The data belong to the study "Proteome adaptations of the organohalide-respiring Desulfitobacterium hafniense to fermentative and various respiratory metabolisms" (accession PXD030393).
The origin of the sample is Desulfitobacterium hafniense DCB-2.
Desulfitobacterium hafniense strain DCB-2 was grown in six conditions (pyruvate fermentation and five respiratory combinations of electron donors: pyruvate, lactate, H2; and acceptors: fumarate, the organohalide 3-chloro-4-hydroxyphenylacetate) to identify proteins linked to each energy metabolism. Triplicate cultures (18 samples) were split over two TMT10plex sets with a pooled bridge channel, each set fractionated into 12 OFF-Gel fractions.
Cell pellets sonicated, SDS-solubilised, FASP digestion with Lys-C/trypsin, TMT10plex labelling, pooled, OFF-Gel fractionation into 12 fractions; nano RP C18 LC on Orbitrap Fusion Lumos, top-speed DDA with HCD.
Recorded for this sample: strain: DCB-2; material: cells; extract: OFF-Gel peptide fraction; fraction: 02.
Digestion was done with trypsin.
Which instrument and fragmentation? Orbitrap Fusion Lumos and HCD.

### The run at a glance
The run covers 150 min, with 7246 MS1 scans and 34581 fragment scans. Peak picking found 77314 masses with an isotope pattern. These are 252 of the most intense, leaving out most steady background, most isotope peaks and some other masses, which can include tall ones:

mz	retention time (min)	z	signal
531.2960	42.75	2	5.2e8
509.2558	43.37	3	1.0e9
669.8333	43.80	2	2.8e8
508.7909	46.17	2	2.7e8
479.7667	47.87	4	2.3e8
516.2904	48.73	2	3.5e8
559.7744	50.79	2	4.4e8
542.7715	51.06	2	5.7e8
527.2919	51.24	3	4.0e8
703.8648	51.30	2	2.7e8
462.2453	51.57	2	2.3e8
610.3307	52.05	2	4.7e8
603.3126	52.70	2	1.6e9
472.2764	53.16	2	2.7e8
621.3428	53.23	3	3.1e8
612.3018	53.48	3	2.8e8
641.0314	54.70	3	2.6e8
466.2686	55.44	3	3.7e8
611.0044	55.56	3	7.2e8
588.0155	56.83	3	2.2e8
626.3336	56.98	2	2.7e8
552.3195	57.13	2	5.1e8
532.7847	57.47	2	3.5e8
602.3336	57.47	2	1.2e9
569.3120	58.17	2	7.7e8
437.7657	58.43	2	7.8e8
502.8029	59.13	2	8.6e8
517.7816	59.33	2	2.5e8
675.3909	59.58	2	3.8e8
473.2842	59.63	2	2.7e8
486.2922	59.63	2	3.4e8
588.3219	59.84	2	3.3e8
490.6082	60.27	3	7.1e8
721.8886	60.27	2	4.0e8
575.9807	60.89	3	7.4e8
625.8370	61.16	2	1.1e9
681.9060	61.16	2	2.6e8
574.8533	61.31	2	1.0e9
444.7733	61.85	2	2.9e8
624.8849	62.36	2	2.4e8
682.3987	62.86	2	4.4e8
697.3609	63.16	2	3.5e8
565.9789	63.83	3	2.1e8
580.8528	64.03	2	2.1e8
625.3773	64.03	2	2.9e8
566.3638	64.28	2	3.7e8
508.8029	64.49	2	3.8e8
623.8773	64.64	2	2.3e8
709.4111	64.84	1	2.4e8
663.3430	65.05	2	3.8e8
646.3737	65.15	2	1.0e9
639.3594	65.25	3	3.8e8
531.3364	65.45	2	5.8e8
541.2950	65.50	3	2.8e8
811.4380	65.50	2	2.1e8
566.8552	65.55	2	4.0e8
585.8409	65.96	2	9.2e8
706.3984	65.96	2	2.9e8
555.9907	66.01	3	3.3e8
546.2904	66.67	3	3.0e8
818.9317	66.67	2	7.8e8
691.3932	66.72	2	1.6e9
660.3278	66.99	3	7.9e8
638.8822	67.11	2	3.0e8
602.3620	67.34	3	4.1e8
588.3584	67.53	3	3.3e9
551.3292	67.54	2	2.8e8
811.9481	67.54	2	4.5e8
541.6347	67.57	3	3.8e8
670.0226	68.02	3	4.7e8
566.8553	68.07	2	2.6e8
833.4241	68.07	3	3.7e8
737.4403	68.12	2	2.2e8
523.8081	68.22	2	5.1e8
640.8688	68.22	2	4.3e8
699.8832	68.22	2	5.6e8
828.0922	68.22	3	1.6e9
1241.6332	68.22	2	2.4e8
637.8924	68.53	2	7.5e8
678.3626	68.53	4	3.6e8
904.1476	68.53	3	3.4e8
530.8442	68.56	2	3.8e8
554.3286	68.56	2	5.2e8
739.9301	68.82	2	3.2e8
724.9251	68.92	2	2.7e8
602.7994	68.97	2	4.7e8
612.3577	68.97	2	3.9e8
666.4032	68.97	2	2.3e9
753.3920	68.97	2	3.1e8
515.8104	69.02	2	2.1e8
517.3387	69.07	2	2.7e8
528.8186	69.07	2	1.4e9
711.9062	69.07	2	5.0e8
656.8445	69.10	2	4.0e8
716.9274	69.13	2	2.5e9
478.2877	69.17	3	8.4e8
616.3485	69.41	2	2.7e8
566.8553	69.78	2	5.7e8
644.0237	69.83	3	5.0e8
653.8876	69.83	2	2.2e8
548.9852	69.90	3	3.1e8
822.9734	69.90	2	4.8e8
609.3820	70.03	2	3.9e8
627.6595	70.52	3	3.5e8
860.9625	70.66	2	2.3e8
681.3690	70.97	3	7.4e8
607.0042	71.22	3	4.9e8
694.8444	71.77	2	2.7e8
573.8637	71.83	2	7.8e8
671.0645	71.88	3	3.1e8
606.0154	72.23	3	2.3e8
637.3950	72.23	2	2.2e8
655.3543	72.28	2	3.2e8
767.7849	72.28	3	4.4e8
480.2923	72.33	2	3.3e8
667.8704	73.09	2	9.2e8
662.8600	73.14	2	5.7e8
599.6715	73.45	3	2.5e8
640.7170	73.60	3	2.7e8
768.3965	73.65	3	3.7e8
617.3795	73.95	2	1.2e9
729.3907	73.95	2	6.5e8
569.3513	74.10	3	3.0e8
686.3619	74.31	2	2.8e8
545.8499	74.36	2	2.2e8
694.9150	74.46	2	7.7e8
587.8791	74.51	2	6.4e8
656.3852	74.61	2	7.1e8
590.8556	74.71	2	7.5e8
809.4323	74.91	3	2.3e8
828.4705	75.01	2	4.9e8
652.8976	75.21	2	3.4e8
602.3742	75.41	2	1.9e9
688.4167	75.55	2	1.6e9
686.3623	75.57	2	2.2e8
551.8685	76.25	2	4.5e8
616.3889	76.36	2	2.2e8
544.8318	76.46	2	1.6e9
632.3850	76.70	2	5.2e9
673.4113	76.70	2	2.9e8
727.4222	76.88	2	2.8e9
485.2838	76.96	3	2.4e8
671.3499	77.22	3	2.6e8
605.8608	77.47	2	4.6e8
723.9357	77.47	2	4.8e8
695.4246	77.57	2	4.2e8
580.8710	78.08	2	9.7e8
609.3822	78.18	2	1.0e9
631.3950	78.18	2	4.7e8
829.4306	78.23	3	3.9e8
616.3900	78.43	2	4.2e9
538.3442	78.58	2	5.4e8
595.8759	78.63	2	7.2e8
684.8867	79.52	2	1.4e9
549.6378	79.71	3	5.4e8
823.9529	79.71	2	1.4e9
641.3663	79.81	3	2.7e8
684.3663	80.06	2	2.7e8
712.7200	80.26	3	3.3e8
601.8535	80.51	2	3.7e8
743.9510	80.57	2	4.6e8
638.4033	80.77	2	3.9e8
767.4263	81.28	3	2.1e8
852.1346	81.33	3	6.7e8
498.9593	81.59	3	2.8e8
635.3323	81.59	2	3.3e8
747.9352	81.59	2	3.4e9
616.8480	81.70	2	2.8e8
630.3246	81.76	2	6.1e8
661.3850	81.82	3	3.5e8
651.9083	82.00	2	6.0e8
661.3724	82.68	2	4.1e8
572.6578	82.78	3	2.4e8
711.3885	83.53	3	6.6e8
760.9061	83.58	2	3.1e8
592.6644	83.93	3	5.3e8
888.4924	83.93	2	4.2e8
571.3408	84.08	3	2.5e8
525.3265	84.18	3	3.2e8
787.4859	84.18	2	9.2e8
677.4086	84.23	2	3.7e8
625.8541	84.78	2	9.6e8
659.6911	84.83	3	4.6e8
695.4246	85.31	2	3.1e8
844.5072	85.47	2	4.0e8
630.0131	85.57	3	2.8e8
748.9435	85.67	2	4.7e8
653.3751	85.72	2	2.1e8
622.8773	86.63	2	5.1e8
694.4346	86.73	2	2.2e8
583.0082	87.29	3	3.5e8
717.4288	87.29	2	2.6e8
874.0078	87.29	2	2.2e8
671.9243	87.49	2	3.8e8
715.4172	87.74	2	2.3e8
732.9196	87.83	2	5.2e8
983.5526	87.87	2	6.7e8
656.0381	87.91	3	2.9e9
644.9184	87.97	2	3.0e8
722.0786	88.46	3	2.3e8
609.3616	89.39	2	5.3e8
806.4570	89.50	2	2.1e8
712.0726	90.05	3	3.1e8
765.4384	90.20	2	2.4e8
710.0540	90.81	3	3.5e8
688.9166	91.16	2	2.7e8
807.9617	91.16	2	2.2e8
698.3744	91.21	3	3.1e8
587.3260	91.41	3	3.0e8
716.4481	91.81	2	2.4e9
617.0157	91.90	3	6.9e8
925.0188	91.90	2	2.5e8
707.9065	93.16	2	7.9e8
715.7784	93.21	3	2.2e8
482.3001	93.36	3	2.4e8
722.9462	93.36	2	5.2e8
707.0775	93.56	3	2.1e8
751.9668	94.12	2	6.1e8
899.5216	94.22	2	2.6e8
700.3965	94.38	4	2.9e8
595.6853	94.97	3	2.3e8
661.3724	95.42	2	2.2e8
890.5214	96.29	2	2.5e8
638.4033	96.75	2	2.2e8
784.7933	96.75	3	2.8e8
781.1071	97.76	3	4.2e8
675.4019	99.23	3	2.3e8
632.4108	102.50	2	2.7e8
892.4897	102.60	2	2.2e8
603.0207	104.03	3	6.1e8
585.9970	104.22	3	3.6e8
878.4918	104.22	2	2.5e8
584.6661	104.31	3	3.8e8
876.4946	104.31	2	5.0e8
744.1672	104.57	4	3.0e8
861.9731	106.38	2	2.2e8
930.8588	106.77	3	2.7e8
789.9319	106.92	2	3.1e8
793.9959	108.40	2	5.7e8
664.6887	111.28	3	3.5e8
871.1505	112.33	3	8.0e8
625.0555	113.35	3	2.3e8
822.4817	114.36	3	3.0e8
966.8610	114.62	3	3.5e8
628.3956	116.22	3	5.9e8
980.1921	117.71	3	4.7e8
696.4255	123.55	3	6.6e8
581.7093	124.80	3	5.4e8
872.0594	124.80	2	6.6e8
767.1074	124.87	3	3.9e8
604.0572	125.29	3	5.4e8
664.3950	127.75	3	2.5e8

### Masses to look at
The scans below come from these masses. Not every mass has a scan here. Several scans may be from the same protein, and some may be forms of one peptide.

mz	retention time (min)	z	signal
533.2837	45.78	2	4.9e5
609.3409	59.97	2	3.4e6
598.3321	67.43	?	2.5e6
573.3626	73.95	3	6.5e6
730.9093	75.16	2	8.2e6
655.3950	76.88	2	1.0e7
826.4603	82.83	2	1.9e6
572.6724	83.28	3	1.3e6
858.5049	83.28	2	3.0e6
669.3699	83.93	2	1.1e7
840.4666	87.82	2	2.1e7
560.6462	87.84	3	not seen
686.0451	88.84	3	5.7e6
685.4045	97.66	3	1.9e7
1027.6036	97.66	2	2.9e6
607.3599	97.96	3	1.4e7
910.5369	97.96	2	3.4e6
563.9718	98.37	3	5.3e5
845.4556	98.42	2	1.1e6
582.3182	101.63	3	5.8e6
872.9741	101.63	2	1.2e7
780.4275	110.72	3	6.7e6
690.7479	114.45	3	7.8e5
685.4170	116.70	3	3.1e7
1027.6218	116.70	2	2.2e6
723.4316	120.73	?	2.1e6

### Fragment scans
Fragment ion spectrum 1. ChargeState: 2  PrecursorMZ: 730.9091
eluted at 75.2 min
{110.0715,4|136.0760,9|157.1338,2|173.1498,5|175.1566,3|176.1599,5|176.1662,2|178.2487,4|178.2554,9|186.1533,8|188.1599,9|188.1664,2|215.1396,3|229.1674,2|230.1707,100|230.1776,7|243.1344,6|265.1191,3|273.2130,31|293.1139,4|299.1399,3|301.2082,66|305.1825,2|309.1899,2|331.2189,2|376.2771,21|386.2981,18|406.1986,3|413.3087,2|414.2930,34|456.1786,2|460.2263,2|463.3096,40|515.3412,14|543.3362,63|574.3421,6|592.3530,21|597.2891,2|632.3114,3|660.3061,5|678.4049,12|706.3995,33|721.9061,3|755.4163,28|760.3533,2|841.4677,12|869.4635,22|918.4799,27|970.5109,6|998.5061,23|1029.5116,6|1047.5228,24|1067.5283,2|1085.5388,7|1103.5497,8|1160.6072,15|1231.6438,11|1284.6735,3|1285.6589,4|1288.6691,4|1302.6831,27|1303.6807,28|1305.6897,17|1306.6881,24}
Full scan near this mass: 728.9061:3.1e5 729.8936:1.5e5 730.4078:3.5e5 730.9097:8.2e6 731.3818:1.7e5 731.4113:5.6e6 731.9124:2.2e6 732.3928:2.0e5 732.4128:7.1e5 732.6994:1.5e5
Annotation: 136.0760 -> imm. Y, 215.1396 -> internal IE-CO, 230.1707 -> intact tag, 243.1344 -> internal IE, 265.1191 -> internal EY-CO, 273.2130 -> a1, 293.1139 -> internal EY, 301.2082 -> b1, 376.2771 -> y1, 386.2981 -> a2, 406.1986 -> internal IEY, 414.2930 -> b2, 456.1786 -> internal EYY, 463.3096 -> y2, 515.3412 -> a3, 543.3362 -> b3, 574.3421 -> y3-H2O, 592.3530 -> y3, 678.4049 -> a4, 706.3995 -> b4, 721.9061 -> precursor-H2O^2, 755.4163 -> y4, 841.4677 -> a5, 869.4635 -> b5, 918.4799 -> y5, 970.5109 -> a6, 998.5061 -> b6, 1029.5116 -> y6-H2O, 1047.5228 -> y6, 1067.5283 -> b7-H2O, 1085.5388 -> b7, 1160.6072 -> y7
Putative IDs:
  [TMT6plex]-AIEYYESK[TMT6plex], 0.99

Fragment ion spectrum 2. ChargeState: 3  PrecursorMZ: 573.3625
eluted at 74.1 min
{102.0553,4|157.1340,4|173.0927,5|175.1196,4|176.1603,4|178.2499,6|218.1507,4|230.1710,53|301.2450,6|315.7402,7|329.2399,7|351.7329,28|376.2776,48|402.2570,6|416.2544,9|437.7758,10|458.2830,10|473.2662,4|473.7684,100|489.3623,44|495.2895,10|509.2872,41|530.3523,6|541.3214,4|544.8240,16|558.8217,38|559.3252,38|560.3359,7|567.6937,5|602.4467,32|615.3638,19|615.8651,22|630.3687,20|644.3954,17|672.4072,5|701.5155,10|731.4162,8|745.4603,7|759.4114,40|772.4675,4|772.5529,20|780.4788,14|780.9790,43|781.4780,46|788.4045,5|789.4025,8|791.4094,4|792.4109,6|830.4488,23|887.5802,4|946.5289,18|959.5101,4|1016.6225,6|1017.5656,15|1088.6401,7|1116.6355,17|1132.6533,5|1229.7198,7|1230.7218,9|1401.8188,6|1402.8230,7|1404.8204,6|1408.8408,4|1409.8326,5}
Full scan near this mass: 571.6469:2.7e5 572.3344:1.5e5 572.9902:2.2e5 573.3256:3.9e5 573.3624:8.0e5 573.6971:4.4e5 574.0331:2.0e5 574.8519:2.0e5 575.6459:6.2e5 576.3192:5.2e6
Annotation: 102.0553 -> imm. E, 230.1710 -> intact tag, 351.7329 -> b2^2, 376.2776 -> y1, 416.2544 -> b3^2, 473.7684 -> b4^2, 489.3623 -> y2, 509.2872 -> b5^2, 558.8217 -> b6^2, 559.3252 -> b6^2 M+1, 602.4467 -> y3, 615.3638 -> b7^2, 615.8651 -> b7^2 M+1, 701.5155 -> y4, 772.5529 -> y5, 887.5802 -> y6, 946.5289 -> b4, 1016.6225 -> y7, 1017.5656 -> b5, 1088.6401 -> a6, 1116.6355 -> b6, 1229.7198 -> b7, 1230.7218 -> b7 M+1
Putative IDs:
  [TMT6plex]-K[TMT6plex]DEDAVIIK[TMT6plex], 0.99

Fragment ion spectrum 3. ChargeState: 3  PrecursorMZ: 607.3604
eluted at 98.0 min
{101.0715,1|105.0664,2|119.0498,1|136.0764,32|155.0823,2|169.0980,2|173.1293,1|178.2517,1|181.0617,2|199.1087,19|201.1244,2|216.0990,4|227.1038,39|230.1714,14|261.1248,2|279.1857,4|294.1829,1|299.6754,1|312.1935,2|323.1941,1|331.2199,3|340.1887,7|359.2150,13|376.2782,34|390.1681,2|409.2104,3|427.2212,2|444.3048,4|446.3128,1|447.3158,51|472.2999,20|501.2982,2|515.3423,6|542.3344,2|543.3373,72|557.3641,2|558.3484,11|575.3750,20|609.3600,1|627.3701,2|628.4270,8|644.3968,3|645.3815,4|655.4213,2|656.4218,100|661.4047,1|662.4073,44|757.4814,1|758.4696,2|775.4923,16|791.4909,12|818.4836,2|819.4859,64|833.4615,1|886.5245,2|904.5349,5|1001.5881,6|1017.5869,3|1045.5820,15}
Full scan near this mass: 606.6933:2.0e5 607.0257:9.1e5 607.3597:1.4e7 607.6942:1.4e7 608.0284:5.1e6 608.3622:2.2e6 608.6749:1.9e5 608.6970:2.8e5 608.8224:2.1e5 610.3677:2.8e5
Annotation: 101.0715 -> imm. Q, 136.0764 -> imm. Y, 173.1293 -> internal LS-CO, 199.1087 -> internal PE-CO, 201.1244 -> internal LS, 216.0990 -> internal SQ, 227.1038 -> internal PE, 230.1714 -> intact tag, 261.1248 -> internal YP, 323.1941 -> y4-NH3^2, 331.2199 -> a1, 340.1887 -> internal PEL, 359.2150 -> b1, 376.2782 -> y1, 390.1681 -> internal YPE, 427.2212 -> internal PELS, 444.3048 -> a2, 447.3158 -> y2, 472.2999 -> b2, 501.2982 -> y7^2, 515.3423 -> a3, 543.3373 -> b3, 557.3641 -> y3-H2O, 558.3484 -> y3-NH3, 575.3750 -> y3, 628.4270 -> a4, 644.3968 -> y4-H2O, 645.3815 -> y4-NH3, 656.4218 -> b4, 662.4073 -> y4, 757.4814 -> y5-H2O, 758.4696 -> y5-NH3, 775.4923 -> y5, 791.4909 -> a5, 819.4859 -> b5, 886.5245 -> y6-H2O, 904.5349 -> y6, 1001.5881 -> y7, 1017.5869 -> a7, 1045.5820 -> b7
Putative IDs:
  [TMT6plex]-ELALYPELSQAK[TMT6plex], 0.99

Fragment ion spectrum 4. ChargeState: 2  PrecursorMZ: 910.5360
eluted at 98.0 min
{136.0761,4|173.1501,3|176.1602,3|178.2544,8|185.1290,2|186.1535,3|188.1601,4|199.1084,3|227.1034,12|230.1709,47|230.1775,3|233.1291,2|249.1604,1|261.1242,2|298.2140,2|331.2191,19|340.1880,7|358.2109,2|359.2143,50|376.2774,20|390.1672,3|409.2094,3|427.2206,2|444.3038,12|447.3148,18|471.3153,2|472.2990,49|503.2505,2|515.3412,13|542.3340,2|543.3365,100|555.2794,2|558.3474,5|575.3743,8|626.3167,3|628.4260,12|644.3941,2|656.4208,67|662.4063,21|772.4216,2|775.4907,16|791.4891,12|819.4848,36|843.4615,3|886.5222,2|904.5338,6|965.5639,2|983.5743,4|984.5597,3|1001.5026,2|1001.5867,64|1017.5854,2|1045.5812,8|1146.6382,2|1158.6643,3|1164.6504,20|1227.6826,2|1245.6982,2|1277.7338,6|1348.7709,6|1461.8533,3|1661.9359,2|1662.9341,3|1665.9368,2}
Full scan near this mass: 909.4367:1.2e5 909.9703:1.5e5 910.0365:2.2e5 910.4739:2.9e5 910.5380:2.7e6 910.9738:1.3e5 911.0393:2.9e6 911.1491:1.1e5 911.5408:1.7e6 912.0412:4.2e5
Same neutral mass as scan 3, at another charge and at about the same time. Recurring here: scan 3's b7, y1, y2, y3, y4, y5, y6 and y7.
Annotation: 136.0761 -> imm. Y, 185.1290 -> internal LA, 199.1084 -> internal PE-CO, 227.1034 -> internal PE, 230.1709 -> intact tag, 233.1291 -> internal YP-CO, 261.1242 -> internal YP, 298.2140 -> internal LAL, 331.2191 -> a1, 340.1880 -> internal PEL, 359.2143 -> b1, 376.2774 -> y1, 390.1672 -> internal YPE, 427.2206 -> internal PELS, 444.3038 -> a2, 447.3148 -> y2, 472.2990 -> b2, 503.2505 -> internal LYPE, 515.3412 -> a3, 543.3365 -> b3, 555.2794 -> internal PELSQ, 558.3474 -> y3-NH3, 575.3743 -> y3, 626.3167 -> internal PELSQA, 628.4260 -> a4, 644.3941 -> y4-H2O, 656.4208 -> b4, 662.4063 -> y4, 775.4907 -> y5, 791.4891 -> a5, 819.4848 -> b5, 886.5222 -> y6-H2O, 904.5338 -> y6, 983.5743 -> y7-H2O, 984.5597 -> y7-NH3, 1001.5867 -> y7, 1017.5854 -> a7, 1045.5812 -> b7, 1146.6382 -> y8-H2O, 1158.6643 -> b8, 1164.6504 -> y8, 1227.6826 -> b9-H2O, 1245.6982 -> b9, 1277.7338 -> y9, 1348.7709 -> y10, 1461.8533 -> y11
Putative IDs:
  [TMT6plex]-ELALYPELSQAK[TMT6plex], 0.99

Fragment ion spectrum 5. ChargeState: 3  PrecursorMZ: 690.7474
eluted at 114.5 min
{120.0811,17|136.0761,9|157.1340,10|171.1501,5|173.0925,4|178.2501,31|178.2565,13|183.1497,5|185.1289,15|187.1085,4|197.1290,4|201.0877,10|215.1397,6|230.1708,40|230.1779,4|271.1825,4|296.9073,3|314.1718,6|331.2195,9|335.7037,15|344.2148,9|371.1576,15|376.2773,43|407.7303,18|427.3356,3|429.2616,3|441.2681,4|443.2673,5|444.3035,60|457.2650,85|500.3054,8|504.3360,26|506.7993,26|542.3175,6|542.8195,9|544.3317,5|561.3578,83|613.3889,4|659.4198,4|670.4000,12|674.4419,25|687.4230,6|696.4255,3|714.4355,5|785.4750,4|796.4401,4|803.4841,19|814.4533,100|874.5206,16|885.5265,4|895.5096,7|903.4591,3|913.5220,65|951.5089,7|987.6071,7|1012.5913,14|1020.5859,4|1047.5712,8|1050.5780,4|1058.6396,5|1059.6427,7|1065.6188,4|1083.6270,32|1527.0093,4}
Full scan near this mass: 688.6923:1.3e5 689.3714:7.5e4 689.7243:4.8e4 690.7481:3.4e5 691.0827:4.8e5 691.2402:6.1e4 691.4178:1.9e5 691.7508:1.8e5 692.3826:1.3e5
Annotation: no ion series assigned
Putative IDs: unidentified

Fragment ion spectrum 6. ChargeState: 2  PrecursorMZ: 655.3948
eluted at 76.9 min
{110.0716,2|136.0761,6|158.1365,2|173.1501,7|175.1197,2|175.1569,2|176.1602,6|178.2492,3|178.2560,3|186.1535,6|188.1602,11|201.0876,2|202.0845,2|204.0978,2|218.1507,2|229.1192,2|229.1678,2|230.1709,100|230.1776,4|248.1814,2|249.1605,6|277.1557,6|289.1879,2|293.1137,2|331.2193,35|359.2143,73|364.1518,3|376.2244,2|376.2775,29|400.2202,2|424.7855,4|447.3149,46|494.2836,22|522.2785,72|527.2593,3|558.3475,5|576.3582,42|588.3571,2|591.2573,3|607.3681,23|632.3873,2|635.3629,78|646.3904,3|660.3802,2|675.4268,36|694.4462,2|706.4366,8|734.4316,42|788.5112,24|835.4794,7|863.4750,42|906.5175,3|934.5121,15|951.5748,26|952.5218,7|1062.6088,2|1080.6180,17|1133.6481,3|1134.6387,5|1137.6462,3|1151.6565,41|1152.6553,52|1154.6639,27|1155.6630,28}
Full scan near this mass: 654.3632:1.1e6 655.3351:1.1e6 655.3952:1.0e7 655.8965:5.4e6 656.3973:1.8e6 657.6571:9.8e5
Annotation: 136.0761 -> imm. Y, 201.0876 -> internal EA, 229.1192 -> internal VE, 230.1709 -> intact tag, 249.1605 -> internal YL-CO, 277.1557 -> internal YL, 331.2193 -> a1, 359.2143 -> b1, 376.2244 -> internal YLV, 376.2775 -> y1, 447.3149 -> y2, 494.2836 -> a2, 522.2785 -> b2, 558.3475 -> y3-H2O, 576.3582 -> y3, 607.3681 -> a3, 635.3629 -> b3, 646.3904 -> precursor-H2O^2, 675.4268 -> y4, 706.4366 -> a4, 734.4316 -> b4, 788.5112 -> y5, 835.4794 -> a5, 863.4750 -> b5, 906.5175 -> a6, 934.5121 -> b6, 951.5748 -> y6
Putative IDs:
  [TMT6plex]-EYLVEAK[TMT6plex], 0.99

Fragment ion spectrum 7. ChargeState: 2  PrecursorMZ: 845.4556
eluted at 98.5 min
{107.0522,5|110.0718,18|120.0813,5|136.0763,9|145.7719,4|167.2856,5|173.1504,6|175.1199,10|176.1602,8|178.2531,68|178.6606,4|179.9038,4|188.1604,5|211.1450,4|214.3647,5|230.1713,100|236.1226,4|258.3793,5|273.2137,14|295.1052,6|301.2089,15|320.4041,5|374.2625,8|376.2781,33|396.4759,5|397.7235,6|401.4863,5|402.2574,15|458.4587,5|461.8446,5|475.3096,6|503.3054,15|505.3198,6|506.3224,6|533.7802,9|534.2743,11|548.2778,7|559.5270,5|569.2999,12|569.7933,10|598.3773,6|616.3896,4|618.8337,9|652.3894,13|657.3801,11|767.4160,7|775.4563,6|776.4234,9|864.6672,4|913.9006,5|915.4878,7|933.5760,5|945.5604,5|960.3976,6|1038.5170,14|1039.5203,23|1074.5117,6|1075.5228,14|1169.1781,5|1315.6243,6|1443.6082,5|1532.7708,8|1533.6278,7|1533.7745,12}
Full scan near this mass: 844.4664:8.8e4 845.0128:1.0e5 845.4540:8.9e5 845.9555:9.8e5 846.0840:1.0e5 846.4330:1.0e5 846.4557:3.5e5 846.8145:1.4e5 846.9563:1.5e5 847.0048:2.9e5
Annotation: 120.0813 -> imm. F, 230.1713 -> intact tag, 273.2137 -> a1, 301.2089 -> b1, 374.2625 -> a2, 376.2781 -> y1, 402.2574 -> b2, 475.3096 -> a3, 503.3054 -> b3, 505.3198 -> y2, 598.3773 -> b4-H2O, 616.3896 -> b4, 652.3894 -> y3, 767.4160 -> y4, 776.4234 -> b5, 1038.5170 -> b7, 1074.5117 -> y6
Putative IDs:
  [TMT6plex]-ATTLC[Carbamidomethyl]FDFEK[TMT6plex], 0.99

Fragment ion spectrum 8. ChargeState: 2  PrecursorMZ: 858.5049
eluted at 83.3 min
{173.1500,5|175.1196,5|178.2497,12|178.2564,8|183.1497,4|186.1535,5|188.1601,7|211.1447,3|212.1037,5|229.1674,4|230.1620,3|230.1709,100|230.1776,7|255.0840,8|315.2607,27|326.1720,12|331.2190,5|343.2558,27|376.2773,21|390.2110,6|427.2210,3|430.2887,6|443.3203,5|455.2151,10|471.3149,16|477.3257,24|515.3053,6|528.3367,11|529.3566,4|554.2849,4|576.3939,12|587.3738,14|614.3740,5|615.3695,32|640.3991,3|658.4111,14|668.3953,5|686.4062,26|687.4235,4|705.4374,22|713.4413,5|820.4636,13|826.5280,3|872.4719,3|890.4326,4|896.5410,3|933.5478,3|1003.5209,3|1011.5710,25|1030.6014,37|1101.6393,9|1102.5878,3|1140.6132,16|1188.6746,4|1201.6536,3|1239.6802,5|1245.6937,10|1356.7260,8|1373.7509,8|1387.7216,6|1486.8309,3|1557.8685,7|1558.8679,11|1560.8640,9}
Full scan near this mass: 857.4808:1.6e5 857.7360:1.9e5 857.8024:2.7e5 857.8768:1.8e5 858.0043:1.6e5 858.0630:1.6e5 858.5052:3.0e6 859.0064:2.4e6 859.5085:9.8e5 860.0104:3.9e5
Annotation: 183.1497 -> internal PL-CO, 211.1447 -> internal PL, 230.1709 -> intact tag, 315.2607 -> a1, 326.1720 -> internal PLD, 343.2558 -> b1, 376.2773 -> y1, 443.3203 -> a2, 455.2151 -> internal PLDE, 471.3149 -> b2, 477.3257 -> y2, 528.3367 -> b3, 554.2849 -> internal PLDEV, 576.3939 -> y3, 587.3738 -> a4, 615.3695 -> b4, 658.4111 -> a5, 668.3953 -> b5-H2O, 686.4062 -> b5, 687.4235 -> y4-H2O, 705.4374 -> y4, 820.4636 -> y5, 896.5410 -> b7, 933.5478 -> y6, 1011.5710 -> b8, 1030.6014 -> y7, 1101.6393 -> y8, 1140.6132 -> b9, 1188.6746 -> y9, 1239.6802 -> b10, 1245.6937 -> y10, 1356.7260 -> y11-NH3, 1373.7509 -> y11
Putative IDs:
  [TMT6plex]-IQGSAPLDEVTK[TMT6plex], 0.99
Another precursor seems to contribute: [TMT6plex]-VGEVVIGATAAEGGTR, 2+, precursor 858.48. Ions: 175.1196 -> y1, 390.2110 -> y4, 515.3053 -> b3, 614.3740 -> b4, 713.4413 -> b5, 826.5280 -> b6, 890.4326 -> y10, 1003.5209 -> y11, 1102.5878 -> y12, 1201.6536 -> y13, 1387.7216 -> y15

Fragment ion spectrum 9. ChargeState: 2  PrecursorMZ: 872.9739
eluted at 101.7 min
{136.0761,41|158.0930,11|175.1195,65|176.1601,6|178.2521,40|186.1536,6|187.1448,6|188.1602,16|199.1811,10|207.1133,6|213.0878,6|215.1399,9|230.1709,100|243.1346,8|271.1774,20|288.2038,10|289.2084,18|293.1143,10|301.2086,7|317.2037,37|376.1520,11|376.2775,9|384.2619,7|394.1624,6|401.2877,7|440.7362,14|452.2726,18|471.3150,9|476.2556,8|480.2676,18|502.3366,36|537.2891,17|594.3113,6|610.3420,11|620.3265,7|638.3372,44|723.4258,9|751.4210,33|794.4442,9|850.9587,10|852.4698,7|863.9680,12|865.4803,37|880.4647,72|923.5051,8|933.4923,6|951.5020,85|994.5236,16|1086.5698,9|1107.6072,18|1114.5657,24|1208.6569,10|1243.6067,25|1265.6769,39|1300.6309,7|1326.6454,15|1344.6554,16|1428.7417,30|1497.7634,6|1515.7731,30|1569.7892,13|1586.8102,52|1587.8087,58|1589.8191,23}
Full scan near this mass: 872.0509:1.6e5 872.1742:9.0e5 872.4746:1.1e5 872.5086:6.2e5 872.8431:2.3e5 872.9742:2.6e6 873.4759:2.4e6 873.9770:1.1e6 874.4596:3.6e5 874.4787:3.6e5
Annotation: 136.0761 -> imm. Y, 158.0930 -> y1-NH3, 175.1195 -> y1, 187.1448 -> internal TL-CO, 215.1399 -> internal TL, 230.1709 -> intact tag, 243.1346 -> internal LE, 271.1774 -> y2-NH3, 288.2038 -> y2, 289.2084 -> a1, 293.1143 -> internal YE, 317.2037 -> b1, 376.1520 -> internal YET-H2O, 384.2619 -> y3-NH3, 394.1624 -> internal YET, 401.2877 -> y3, 452.2726 -> a2, 480.2676 -> b2, 502.3366 -> y4, 537.2891 -> b3, 610.3420 -> a4, 620.3265 -> b4-H2O, 638.3372 -> b4, 723.4258 -> a5, 751.4210 -> b5, 794.4442 -> y6, 852.4698 -> a6, 863.9680 -> precursor-H2O^2, 865.4803 -> y7, 880.4647 -> b6, 923.5051 -> a7, 933.4923 -> b7-H2O, 951.5020 -> b7, 994.5236 -> y8, 1086.5698 -> a8, 1107.6072 -> y9, 1114.5657 -> b8, 1208.6569 -> y10, 1243.6067 -> b9, 1265.6769 -> y11, 1326.6454 -> b10-H2O, 1344.6554 -> b10, 1428.7417 -> y12
Putative IDs:
  [TMT6plex]-SYGTLEAYETLIR, 0.99

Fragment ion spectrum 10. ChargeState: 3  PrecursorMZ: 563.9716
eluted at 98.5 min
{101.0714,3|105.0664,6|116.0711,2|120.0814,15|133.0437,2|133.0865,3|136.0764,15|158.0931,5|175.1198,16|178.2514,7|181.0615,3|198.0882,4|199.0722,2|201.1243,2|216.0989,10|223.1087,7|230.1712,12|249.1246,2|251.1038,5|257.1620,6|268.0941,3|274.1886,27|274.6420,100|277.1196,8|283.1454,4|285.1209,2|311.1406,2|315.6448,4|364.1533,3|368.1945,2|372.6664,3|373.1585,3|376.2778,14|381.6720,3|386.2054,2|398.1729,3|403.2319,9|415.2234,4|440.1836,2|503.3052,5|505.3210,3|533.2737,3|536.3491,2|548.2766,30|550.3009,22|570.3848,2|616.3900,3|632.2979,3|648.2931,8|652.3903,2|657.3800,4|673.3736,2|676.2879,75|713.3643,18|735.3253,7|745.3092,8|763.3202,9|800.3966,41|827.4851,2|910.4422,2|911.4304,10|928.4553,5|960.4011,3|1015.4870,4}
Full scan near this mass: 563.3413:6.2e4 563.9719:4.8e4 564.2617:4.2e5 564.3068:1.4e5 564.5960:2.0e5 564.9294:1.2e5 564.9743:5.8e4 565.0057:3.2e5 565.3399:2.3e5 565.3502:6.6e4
The same neutral mass as scan 7, at another charge and at about the same time. Recurring here: that scan's b3, b4, y1, y2 and y3.
Annotation: 120.0814 -> imm. F, 133.0437 -> imm. C(cam), 230.1712 -> intact tag, 376.2778 -> y1, 503.3052 -> b3, 505.3210 -> y2, 616.3900 -> b4, 652.3903 -> y3
Putative IDs:
  [TMT6plex]-ATTLC[Carbamidomethyl]FDFEK[TMT6plex], 0.90

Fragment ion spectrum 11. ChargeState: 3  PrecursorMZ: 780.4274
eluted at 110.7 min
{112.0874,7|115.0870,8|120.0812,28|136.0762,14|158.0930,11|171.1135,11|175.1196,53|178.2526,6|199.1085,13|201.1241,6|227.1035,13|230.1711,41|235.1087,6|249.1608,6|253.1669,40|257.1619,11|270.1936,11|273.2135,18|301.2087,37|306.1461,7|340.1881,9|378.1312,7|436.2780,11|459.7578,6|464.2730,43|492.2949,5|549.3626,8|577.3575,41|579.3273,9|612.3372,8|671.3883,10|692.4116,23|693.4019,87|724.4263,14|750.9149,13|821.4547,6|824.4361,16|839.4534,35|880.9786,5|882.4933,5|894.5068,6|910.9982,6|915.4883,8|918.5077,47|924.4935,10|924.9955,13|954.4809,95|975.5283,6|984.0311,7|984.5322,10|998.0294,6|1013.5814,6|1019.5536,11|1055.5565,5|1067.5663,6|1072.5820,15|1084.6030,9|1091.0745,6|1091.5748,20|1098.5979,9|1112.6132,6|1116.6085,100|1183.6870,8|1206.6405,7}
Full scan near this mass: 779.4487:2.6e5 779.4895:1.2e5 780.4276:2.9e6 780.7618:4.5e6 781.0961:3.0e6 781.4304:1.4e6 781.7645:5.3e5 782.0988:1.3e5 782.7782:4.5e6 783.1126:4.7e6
Annotation: 112.0874 -> imm. R-NH3, 120.0812 -> imm. F, 136.0762 -> imm. Y, 158.0930 -> y1-NH3, 171.1135 -> internal AV, 175.1196 -> y1, 199.1085 -> internal PT, 201.1241 -> internal LS, 227.1035 -> internal PE, 230.1711 -> intact tag, 235.1087 -> internal SF, 257.1619 -> y2-NH3, 270.1936 -> internal LR, 273.2135 -> a1, 301.2087 -> b1, 306.1461 -> internal SFA, 340.1881 -> internal PEL, 378.1312 -> internal FDD, 436.2780 -> a2, 459.7578 -> y8^2, 464.2730 -> b2, 492.2949 -> y4, 549.3626 -> a3, 577.3575 -> b3, 579.3273 -> y5, 612.3372 -> b8^2, 692.4116 -> y6, 693.4019 -> y12^2, 724.4263 -> b4, 750.9149 -> y13^2, 821.4547 -> y7, 824.4361 -> b12^2, 839.4534 -> b5, 880.9786 -> b13^2, 915.4883 -> b14-H2O^2, 918.5077 -> y8, 924.4935 -> b14^2, 924.9955 -> b14^2 M+1, 954.4809 -> b6, 998.0294 -> b15^2, 1019.5536 -> y9, 1067.5663 -> b7, 1098.5979 -> y10-H2O, 1116.6085 -> y10, 1206.6405 -> b8-NH3
Putative IDs:
  [TMT6plex]-AYLFDDLRPTPELSFAVR, 0.99

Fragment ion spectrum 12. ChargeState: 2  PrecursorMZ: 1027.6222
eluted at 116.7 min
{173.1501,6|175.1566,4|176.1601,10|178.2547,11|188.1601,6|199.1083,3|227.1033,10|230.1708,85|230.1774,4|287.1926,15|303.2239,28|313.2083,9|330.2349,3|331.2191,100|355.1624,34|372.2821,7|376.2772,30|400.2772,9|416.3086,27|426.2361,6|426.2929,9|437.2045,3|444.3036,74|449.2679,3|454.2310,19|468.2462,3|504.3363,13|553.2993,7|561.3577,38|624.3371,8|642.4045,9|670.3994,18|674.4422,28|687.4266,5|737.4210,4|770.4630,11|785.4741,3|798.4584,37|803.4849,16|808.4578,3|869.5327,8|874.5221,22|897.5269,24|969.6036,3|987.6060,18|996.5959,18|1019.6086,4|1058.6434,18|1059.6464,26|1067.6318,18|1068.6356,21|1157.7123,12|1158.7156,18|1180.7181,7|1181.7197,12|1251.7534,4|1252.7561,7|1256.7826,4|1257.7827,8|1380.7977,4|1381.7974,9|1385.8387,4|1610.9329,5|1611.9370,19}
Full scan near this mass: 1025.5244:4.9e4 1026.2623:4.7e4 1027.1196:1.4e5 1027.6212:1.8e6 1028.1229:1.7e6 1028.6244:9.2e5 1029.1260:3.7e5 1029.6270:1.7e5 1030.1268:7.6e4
Annotation: 199.1083 -> internal PE-CO, 227.1033 -> internal PE, 230.1708 -> intact tag, 303.2239 -> a1, 331.2191 -> b1, 355.1624 -> internal PEQ, 376.2772 -> y1, 416.3086 -> a2, 426.2929 -> b2-H2O, 444.3036 -> b2, 454.2310 -> internal PEQV, 468.2462 -> internal LPEQ, 504.3363 -> y2, 553.2993 -> internal PEQVV, 561.3577 -> y3, 624.3371 -> internal PEQVVA, 642.4045 -> a4, 670.3994 -> b4, 674.4422 -> y4, 770.4630 -> a5, 785.4741 -> y5-H2O, 798.4584 -> b5, 803.4849 -> y5, 869.5327 -> a6, 874.5221 -> y6, 897.5269 -> b6, 969.6036 -> y7-H2O, 987.6060 -> y7, 996.5959 -> b7, 1058.6434 -> y8, 1067.6318 -> b8, 1068.6356 -> b8 M+1, 1157.7123 -> y9, 1180.7181 -> b9, 1251.7534 -> b10, 1256.7826 -> y10, 1380.7977 -> b11, 1610.9329 -> y13
Putative IDs:
  [TMT6plex]-TLPEQVVALAELGQK[TMT6plex], 0.99

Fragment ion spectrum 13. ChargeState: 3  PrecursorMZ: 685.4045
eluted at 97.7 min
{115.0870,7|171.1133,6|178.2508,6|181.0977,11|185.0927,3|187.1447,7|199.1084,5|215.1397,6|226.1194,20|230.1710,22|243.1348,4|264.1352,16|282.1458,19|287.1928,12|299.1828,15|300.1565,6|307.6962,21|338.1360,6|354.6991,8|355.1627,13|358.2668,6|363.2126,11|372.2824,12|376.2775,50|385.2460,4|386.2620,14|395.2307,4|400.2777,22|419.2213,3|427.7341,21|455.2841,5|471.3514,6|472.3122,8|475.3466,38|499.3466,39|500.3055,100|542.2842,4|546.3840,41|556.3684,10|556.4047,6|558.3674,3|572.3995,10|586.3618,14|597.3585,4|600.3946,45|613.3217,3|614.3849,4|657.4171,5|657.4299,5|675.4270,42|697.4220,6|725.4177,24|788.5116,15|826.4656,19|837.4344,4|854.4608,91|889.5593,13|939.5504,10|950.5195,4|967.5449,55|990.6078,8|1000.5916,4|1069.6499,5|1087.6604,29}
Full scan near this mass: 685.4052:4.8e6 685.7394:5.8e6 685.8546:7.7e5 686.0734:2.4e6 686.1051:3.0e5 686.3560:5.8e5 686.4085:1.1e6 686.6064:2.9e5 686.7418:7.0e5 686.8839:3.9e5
Annotation: 171.1133 -> internal AV, 181.0977 -> internal PT-H2O, 187.1447 -> internal TL-CO, 199.1084 -> internal PT, 215.1397 -> internal TL, 226.1194 -> internal PQ, 230.1710 -> intact tag, 243.1348 -> internal EL, 282.1458 -> internal PTT-H2O, 287.1928 -> b1, 300.1565 -> internal PTT, 355.1627 -> internal PQE, 358.2668 -> a2, 376.2775 -> y1, 386.2620 -> b2, 472.3122 -> a3, 475.3466 -> y2, 500.3055 -> b3, 542.2842 -> internal PTTLE, 546.3840 -> y3, 597.3585 -> b4, 613.3217 -> internal PTTLEA, 657.4171 -> y4-H2O, 675.4270 -> y4, 697.4220 -> a5, 725.4177 -> b5, 788.5116 -> y5, 826.4656 -> y13-NH3^2, 837.4344 -> b6-NH3, 854.4608 -> b6, 889.5593 -> y6, 939.5504 -> a7, 950.5195 -> b7-NH3, 967.5449 -> b7, 990.6078 -> y7, 1069.6499 -> y8-H2O, 1087.6604 -> y8
Putative IDs:
  [TMT6plex]-GVNPQELPTTLEAVK[TMT6plex], 0.99

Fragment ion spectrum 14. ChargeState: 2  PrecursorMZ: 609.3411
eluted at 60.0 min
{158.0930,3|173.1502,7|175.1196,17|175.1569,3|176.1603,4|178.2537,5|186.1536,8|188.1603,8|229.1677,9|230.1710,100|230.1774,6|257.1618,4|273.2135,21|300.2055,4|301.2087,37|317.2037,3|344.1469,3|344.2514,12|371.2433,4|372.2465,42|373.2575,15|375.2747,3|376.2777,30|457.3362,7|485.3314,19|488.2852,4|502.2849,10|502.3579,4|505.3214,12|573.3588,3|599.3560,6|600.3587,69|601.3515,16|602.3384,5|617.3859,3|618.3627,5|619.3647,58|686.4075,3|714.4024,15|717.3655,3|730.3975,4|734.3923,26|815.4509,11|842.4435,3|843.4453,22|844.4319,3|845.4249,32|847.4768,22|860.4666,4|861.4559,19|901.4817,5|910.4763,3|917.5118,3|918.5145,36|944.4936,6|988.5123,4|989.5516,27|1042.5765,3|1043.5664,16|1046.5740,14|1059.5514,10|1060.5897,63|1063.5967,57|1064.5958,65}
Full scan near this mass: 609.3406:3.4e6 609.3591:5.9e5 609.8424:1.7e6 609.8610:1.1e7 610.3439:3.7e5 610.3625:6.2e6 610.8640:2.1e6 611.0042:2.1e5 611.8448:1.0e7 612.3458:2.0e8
Annotation: 158.0930 -> y1-NH3, 175.1196 -> y1, 230.1710 -> intact tag, 257.1618 -> y2-NH3, 317.2037 -> b1, 373.2575 -> y3, 488.2852 -> y4, 502.2849 -> b3, 573.3588 -> a4, 601.3515 -> b4, 730.3975 -> b5, 845.4249 -> b6, 901.4817 -> y8, 944.4936 -> b7, 1043.5664 -> b8
Putative IDs:
  [TMT6plex]-SGQVEDVVR, 0.90
Another precursor seems to contribute: [TMT6plex]-AALDNEK[TMT6plex], 2+, precursor 609.86. Ions: 372.2465 -> b2, 376.2777 -> y1, 485.3314 -> b3, 505.3214 -> y2, 600.3587 -> b4, 619.3647 -> y3, 714.4024 -> b5, 734.3923 -> y4, 843.4453 -> b6, 847.4768 -> y5, 918.5145 -> y6

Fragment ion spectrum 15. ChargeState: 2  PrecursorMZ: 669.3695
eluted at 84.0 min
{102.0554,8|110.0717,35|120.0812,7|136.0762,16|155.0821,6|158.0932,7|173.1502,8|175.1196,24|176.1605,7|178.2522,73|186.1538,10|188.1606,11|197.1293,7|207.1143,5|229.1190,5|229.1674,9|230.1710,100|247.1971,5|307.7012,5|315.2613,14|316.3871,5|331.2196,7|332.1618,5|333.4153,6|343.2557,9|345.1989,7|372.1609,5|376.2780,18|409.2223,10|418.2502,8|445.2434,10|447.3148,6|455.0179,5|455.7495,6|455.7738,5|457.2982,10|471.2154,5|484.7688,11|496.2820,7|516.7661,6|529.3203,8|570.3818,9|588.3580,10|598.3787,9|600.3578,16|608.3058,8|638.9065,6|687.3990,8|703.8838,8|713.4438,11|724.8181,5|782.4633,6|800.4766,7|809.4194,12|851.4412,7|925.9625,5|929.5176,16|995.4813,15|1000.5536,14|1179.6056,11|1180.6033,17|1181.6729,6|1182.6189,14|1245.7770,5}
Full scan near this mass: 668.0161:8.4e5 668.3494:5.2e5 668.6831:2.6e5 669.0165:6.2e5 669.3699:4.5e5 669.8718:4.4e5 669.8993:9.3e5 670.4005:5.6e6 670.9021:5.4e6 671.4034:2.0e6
Annotation: 102.0554 -> imm. E, 136.0762 -> imm. Y, 158.0932 -> y1-NH3, 175.1196 -> y1, 230.1710 -> intact tag, 315.2613 -> a1, 343.2557 -> b1, 409.2223 -> y3, 529.3203 -> b3, 600.3578 -> b4, 713.4438 -> b5, 782.4633 -> b6-H2O, 800.4766 -> b6, 809.4194 -> y7, 929.5176 -> b7, 995.4813 -> y9, 1000.5536 -> b8
Putative IDs:
  [TMT6plex]-LGEALSEAYR, 0.99

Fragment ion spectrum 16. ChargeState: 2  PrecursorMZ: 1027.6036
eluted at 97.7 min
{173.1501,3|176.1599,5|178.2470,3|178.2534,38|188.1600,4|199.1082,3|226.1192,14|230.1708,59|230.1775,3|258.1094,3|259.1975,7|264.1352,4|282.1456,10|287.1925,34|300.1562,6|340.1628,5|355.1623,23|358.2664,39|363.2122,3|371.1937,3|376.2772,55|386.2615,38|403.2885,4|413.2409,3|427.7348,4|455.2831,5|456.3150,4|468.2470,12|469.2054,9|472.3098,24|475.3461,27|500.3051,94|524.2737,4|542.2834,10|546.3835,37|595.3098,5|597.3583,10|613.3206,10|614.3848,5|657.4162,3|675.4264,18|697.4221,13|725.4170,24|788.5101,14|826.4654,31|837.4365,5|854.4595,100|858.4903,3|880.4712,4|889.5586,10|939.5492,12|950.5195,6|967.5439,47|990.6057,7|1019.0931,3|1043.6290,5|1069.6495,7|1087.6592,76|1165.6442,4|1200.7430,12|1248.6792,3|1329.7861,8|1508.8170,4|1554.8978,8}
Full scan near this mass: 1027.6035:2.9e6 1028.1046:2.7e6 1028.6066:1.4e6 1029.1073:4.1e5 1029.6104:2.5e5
Same neutral mass as scan 13, in a different charge state and at about the same time. The peaks in common include that scan's y1, y2, y3, y4, y5, y6, y7 and y8.
Annotation: 199.1082 -> internal PT, 226.1192 -> internal PQ, 230.1708 -> intact tag, 258.1094 -> internal QE, 259.1975 -> a1, 282.1456 -> internal PTT-H2O, 287.1925 -> b1, 300.1562 -> internal PTT, 340.1628 -> internal NPQ, 355.1623 -> internal PQE, 358.2664 -> a2, 371.1937 -> internal QEL, 376.2772 -> y1, 386.2615 -> b2, 413.2409 -> internal LPTT, 468.2470 -> internal PQEL, 469.2054 -> internal NPQE, 472.3098 -> a3, 475.3461 -> y2, 500.3051 -> b3, 542.2834 -> internal PTTLE, 546.3835 -> y3, 597.3583 -> b4, 613.3206 -> internal PTTLEA, 657.4162 -> y4-H2O, 675.4264 -> y4, 697.4221 -> a5, 725.4170 -> b5, 788.5101 -> y5, 826.4654 -> y13-NH3^2, 837.4365 -> b6-NH3, 854.4595 -> b6, 889.5586 -> y6, 939.5492 -> a7, 950.5195 -> b7-NH3, 967.5439 -> b7, 990.6057 -> y7, 1019.0931 -> precursor-NH3^2, 1069.6495 -> y8-H2O, 1087.6592 -> y8, 1165.6442 -> b9, 1200.7430 -> y9, 1248.6792 -> b10-H2O, 1329.7861 -> y10, 1508.8170 -> b12, 1554.8978 -> y12
Putative IDs:
  [TMT6plex]-GVNPQELPTTLEAVK[TMT6plex], 0.99

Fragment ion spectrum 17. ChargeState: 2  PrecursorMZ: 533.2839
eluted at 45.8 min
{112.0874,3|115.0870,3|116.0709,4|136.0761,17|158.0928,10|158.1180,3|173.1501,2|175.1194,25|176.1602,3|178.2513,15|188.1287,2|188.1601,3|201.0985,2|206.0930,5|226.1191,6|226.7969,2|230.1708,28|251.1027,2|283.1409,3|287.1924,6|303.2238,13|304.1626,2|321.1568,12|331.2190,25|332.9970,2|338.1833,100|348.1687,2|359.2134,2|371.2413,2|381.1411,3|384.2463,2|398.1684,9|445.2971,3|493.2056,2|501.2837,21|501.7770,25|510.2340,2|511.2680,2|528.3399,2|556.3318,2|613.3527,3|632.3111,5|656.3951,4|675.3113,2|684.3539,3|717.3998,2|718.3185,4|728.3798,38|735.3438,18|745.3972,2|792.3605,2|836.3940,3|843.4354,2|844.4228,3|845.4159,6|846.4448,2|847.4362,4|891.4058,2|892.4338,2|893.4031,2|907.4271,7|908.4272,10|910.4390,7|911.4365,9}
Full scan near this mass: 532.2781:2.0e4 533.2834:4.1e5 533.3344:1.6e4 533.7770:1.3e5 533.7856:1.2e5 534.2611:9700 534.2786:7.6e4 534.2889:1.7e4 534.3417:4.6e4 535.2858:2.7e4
Annotation: 112.0874 -> imm. R-NH3, 136.0761 -> imm. Y, 158.0928 -> y1-NH3, 175.1194 -> y1, 226.1191 -> internal PQ, 230.1708 -> intact tag, 283.1409 -> internal PQG, 303.2238 -> a1, 321.1568 -> y2-NH3, 331.2190 -> b1, 338.1833 -> y2, 398.1684 -> internal PQGD, 493.2056 -> y4-NH3, 510.2340 -> y4, 528.3399 -> a3, 556.3318 -> b3, 613.3527 -> b4, 718.3185 -> y6-NH3, 728.3798 -> b5, 735.3438 -> y6
Putative IDs:
  [TMT6plex]-TPQGDYR, 0.95

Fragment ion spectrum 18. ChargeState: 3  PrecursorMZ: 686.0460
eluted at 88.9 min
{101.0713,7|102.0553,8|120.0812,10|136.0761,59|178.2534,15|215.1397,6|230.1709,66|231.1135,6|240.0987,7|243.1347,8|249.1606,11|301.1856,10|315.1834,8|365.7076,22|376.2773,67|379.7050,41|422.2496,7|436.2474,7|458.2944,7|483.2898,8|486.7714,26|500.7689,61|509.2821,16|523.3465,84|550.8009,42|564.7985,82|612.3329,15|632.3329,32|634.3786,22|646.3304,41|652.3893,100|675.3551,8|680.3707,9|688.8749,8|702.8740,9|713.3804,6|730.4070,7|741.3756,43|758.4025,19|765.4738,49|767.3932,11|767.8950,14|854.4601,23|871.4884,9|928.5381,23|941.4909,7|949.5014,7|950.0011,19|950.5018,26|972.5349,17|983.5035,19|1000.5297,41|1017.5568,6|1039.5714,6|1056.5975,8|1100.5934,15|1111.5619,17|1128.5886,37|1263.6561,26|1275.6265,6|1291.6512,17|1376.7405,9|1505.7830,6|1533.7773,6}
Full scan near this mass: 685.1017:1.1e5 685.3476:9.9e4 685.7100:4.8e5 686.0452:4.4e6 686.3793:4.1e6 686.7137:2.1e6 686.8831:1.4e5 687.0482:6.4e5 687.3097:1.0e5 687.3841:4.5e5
Annotation: 101.0713 -> imm. Q, 102.0553 -> imm. E, 120.0812 -> imm. F, 136.0761 -> imm. Y, 215.1397 -> internal EI-CO, 230.1709 -> intact tag, 243.1347 -> internal EI, 315.1834 -> b3^2, 376.2773 -> y1, 379.7050 -> b4^2, 436.2474 -> b5^2, 483.2898 -> b2-NH3, 500.7689 -> b6^2, 523.3465 -> y2, 564.7985 -> b7^2, 612.3329 -> b3-NH3, 634.3786 -> y3-H2O, 646.3304 -> b8^2, 652.3893 -> y3, 680.3707 -> precursor-NH3^3, 702.8740 -> b9^2, 730.4070 -> a4, 741.3756 -> b4-NH3, 758.4025 -> b4, 765.4738 -> y4, 767.3932 -> b10^2, 767.8950 -> b10^2 M+1, 854.4601 -> b5-NH3, 871.4884 -> b5, 928.5381 -> y5, 972.5349 -> a6, 983.5035 -> b6-NH3, 1000.5297 -> b6, 1039.5714 -> y6-NH3, 1056.5975 -> y6, 1100.5934 -> a7, 1111.5619 -> b7-NH3, 1128.5886 -> b7, 1263.6561 -> a8, 1291.6512 -> b8, 1505.7830 -> a10, 1533.7773 -> b10
Putative IDs:
  [TMT6plex]-NREEIEQYIEFK[TMT6plex], 0.99

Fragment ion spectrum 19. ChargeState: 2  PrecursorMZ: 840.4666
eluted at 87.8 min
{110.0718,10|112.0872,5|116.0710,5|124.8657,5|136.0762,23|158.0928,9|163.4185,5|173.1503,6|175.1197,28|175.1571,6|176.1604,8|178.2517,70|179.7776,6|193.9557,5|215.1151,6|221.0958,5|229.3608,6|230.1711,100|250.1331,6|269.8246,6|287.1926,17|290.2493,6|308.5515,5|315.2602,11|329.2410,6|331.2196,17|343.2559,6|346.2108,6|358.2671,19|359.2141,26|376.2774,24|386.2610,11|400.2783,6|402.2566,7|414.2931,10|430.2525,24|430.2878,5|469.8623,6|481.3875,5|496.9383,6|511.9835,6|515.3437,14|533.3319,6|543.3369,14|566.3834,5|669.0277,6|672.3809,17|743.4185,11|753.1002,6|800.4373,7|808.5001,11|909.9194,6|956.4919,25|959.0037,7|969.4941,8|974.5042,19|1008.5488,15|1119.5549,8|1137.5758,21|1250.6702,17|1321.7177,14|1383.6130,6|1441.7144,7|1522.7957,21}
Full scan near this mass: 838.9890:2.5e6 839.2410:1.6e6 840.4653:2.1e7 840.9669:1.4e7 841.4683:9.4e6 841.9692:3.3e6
Annotation: 112.0872 -> imm. R-NH3, 136.0762 -> imm. Y, 158.0928 -> y1-NH3, 175.1197 -> y1, 215.1151 -> y2-NH3, 230.1711 -> intact tag, 331.2196 -> a1, 359.2141 -> b1, 402.2566 -> a2, 430.2525 -> b2, 515.3437 -> a3, 543.3369 -> b3, 672.3809 -> b4, 743.4185 -> b5, 800.4373 -> b6, 956.4919 -> b8-H2O, 974.5042 -> b8, 1008.5488 -> y10, 1119.5549 -> b9-H2O, 1137.5758 -> b9, 1321.7177 -> y13
Putative IDs:
  [TMT6plex]-EALEAGSSYLVVGR, 0.99

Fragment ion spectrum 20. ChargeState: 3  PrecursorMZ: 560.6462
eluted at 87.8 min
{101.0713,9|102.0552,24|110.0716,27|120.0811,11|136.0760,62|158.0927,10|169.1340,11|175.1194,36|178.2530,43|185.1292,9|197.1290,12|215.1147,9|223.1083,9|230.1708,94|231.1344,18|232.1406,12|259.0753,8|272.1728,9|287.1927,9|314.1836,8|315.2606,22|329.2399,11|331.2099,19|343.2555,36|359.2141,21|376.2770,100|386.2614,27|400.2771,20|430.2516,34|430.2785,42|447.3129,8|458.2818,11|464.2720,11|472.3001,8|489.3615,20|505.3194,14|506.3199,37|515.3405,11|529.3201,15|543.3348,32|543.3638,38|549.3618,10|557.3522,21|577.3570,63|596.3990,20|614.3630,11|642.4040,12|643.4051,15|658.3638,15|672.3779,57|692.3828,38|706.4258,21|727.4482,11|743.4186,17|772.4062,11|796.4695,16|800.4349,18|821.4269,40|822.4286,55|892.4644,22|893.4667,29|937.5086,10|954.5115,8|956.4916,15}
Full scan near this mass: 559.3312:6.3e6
Same neutral mass as scan 19, at another charge and at about the same time. The peaks in common include scan 19's b1, b2, b3, b4, b5, b6 and y1.
Annotation: 102.0552 -> imm. E, 136.0760 -> imm. Y, 158.0927 -> y1-NH3, 175.1194 -> y1, 215.1147 -> y2-NH3, 230.1708 -> intact tag, 232.1406 -> y2, 314.1836 -> y3-NH3, 331.2099 -> y3, 359.2141 -> b1, 430.2516 -> b2, 430.2785 -> y4, 515.3405 -> a3, 543.3348 -> b3, 543.3638 -> y5, 672.3779 -> b4, 706.4258 -> y6, 743.4186 -> b5, 800.4349 -> b6, 937.5086 -> y9, 956.4916 -> b8-H2O
Putative IDs:
  [TMT6plex]-EALEAGSSYLVVGR, 0.99

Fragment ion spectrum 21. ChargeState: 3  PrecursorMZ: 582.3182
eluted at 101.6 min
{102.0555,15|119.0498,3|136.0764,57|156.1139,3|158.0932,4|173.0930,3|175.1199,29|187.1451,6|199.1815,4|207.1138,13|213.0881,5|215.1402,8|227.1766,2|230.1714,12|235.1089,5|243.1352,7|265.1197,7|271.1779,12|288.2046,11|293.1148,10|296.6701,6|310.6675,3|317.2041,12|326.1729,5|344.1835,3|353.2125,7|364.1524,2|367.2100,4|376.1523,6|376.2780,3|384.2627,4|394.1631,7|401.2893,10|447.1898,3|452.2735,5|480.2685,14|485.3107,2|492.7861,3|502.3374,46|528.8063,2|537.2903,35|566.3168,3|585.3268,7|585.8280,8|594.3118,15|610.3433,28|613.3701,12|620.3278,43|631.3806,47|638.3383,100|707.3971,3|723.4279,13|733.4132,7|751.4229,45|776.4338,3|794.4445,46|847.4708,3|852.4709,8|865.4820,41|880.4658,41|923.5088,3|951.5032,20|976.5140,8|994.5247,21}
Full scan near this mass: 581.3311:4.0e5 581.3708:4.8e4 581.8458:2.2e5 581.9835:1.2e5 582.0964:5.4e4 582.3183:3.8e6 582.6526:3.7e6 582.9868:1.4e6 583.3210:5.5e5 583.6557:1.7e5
The same neutral mass as scan 9, in a different charge state and at about the same time. The peaks in common include scan 9's b7, y1, y2, y3, y4, y6, y7 and y8.
Annotation: 102.0555 -> imm. E, 136.0764 -> imm. Y, 158.0932 -> y1-NH3, 175.1199 -> y1, 187.1451 -> internal TL-CO, 199.1815 -> internal LI-CO, 207.1138 -> internal AY-CO, 215.1402 -> internal TL, 227.1766 -> internal LI, 230.1714 -> intact tag, 235.1089 -> internal AY, 243.1352 -> internal LE, 265.1197 -> internal YE-CO, 271.1779 -> y2-NH3, 288.2046 -> y2, 293.1148 -> internal YE, 317.2041 -> b1, 326.1729 -> internal TLE-H2O, 344.1835 -> internal TLE, 364.1524 -> internal EAY, 376.1523 -> internal YET-H2O, 384.2627 -> y3-NH3, 394.1631 -> internal YET, 401.2893 -> y3, 452.2735 -> a2, 480.2685 -> b2, 485.3107 -> y4-NH3, 502.3374 -> y4, 537.2903 -> b3, 610.3433 -> a4, 613.3701 -> y5-H2O, 620.3278 -> b4-H2O, 631.3806 -> y5, 638.3383 -> b4, 723.4279 -> a5, 733.4132 -> b5-H2O, 751.4229 -> b5, 776.4338 -> y6-H2O, 794.4445 -> y6, 847.4708 -> y7-H2O, 852.4709 -> a6, 865.4820 -> y7, 880.4658 -> b6, 923.5088 -> a7, 951.5032 -> b7, 976.5140 -> y8-H2O, 994.5247 -> y8
Putative IDs:
  [TMT6plex]-SYGTLEAYETLIR, 0.99

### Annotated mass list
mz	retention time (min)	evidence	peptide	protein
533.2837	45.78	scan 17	[TMT6plex]-TPQGDYR	Phosphoglucomutase (B8FXC0)
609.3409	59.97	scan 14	[TMT6plex]-SGQVEDVVR	Adenylate cyclase (B8FUF5)
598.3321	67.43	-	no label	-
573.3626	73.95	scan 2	[TMT6plex]-K[TMT6plex]DEDAVIIK[TMT6plex]	Stage 0 sporulation protein A homolog (B8FU39)
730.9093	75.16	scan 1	[TMT6plex]-AIEYYESK[TMT6plex]	Transcriptional regulator, MerR family (B8FUD7)
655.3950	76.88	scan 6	[TMT6plex]-EYLVEAK[TMT6plex]	Methyltransferase type 12 (B8FPH0)
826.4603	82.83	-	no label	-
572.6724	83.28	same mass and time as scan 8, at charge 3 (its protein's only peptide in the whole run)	[TMT6plex]-IQGSAPLDEVTK[TMT6plex]	Uncharacterized protein (B8FUY2) (rests on one peptide)
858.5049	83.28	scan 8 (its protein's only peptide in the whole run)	[TMT6plex]-IQGSAPLDEVTK[TMT6plex]	Uncharacterized protein (B8FUY2) (rests on one peptide)
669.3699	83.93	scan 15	[TMT6plex]-LGEALSEAYR	Adenylate cyclase (B8FUF5)
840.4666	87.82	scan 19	[TMT6plex]-EALEAGSSYLVVGR	pyrF
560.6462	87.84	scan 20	[TMT6plex]-EALEAGSSYLVVGR	pyrF
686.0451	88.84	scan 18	[TMT6plex]-NREEIEQYIEFK[TMT6plex]	Transcriptional regulator, MerR family (B8FUD7)
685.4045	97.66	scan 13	[TMT6plex]-GVNPQELPTTLEAVK[TMT6plex]	Phosphoglucomutase (B8FXC0)
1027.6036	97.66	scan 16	[TMT6plex]-GVNPQELPTTLEAVK[TMT6plex]	Phosphoglucomutase (B8FXC0)
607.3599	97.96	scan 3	[TMT6plex]-ELALYPELSQAK[TMT6plex]	Phosphoglucomutase (B8FXC0)
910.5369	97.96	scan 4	[TMT6plex]-ELALYPELSQAK[TMT6plex]	Phosphoglucomutase (B8FXC0)
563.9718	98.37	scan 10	[TMT6plex]-ATTLC[Carbamidomethyl]FDFEK[TMT6plex]	Methyltransferase type 12 (B8FPH0)
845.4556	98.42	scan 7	[TMT6plex]-ATTLC[Carbamidomethyl]FDFEK[TMT6plex]	Methyltransferase type 12 (B8FPH0)
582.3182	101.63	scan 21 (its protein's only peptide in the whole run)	[TMT6plex]-SYGTLEAYETLIR	MotA/TolQ/ExbB proton channel (B8FTW4) (rests on one peptide)
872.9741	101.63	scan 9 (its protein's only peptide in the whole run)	[TMT6plex]-SYGTLEAYETLIR	MotA/TolQ/ExbB proton channel (B8FTW4) (rests on one peptide)
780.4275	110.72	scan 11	[TMT6plex]-AYLFDDLRPTPELSFAVR	Phosphoglucomutase (B8FXC0)
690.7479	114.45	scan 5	no label	-
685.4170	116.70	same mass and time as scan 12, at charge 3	[TMT6plex]-TLPEQVVALAELGQK[TMT6plex]	pyrF
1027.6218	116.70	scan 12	[TMT6plex]-TLPEQVVALAELGQK[TMT6plex]	pyrF
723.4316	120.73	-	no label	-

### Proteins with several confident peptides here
- Scans 1 and 18: 2 peptides of Transcriptional regulator, MerR family (Dhaf_2524, B8FUD7). These scans cover residues 16-23 and 218-229 of its 298 residues.
- Scans 3, 4, 11, 13, 16 and 17: 4 peptides of Phosphoglucomutase (Dhaf_2815, B8FXC0). These scans cover residues 114-131, 215-226, 314-320 and 552-566 of its 575 residues.
- Scans 6, 7 and 10: 2 peptides of Methyltransferase type 12 (Dhaf_1649, B8FPH0). These scans cover residues 32-38 and 88-97 of its 200 residues.
- Scans 12, 19 and 20: 2 peptides of Orotidine 5'-phosphate decarboxylase (pyrF, B8FT07). These scans cover residues 149-163 and 212-225 of its 242 residues.
- Scans 14 and 15: 2 peptides of Adenylate cyclase (Dhaf_2542, B8FUF5). These scans cover residues 287-305 of its 328 residues.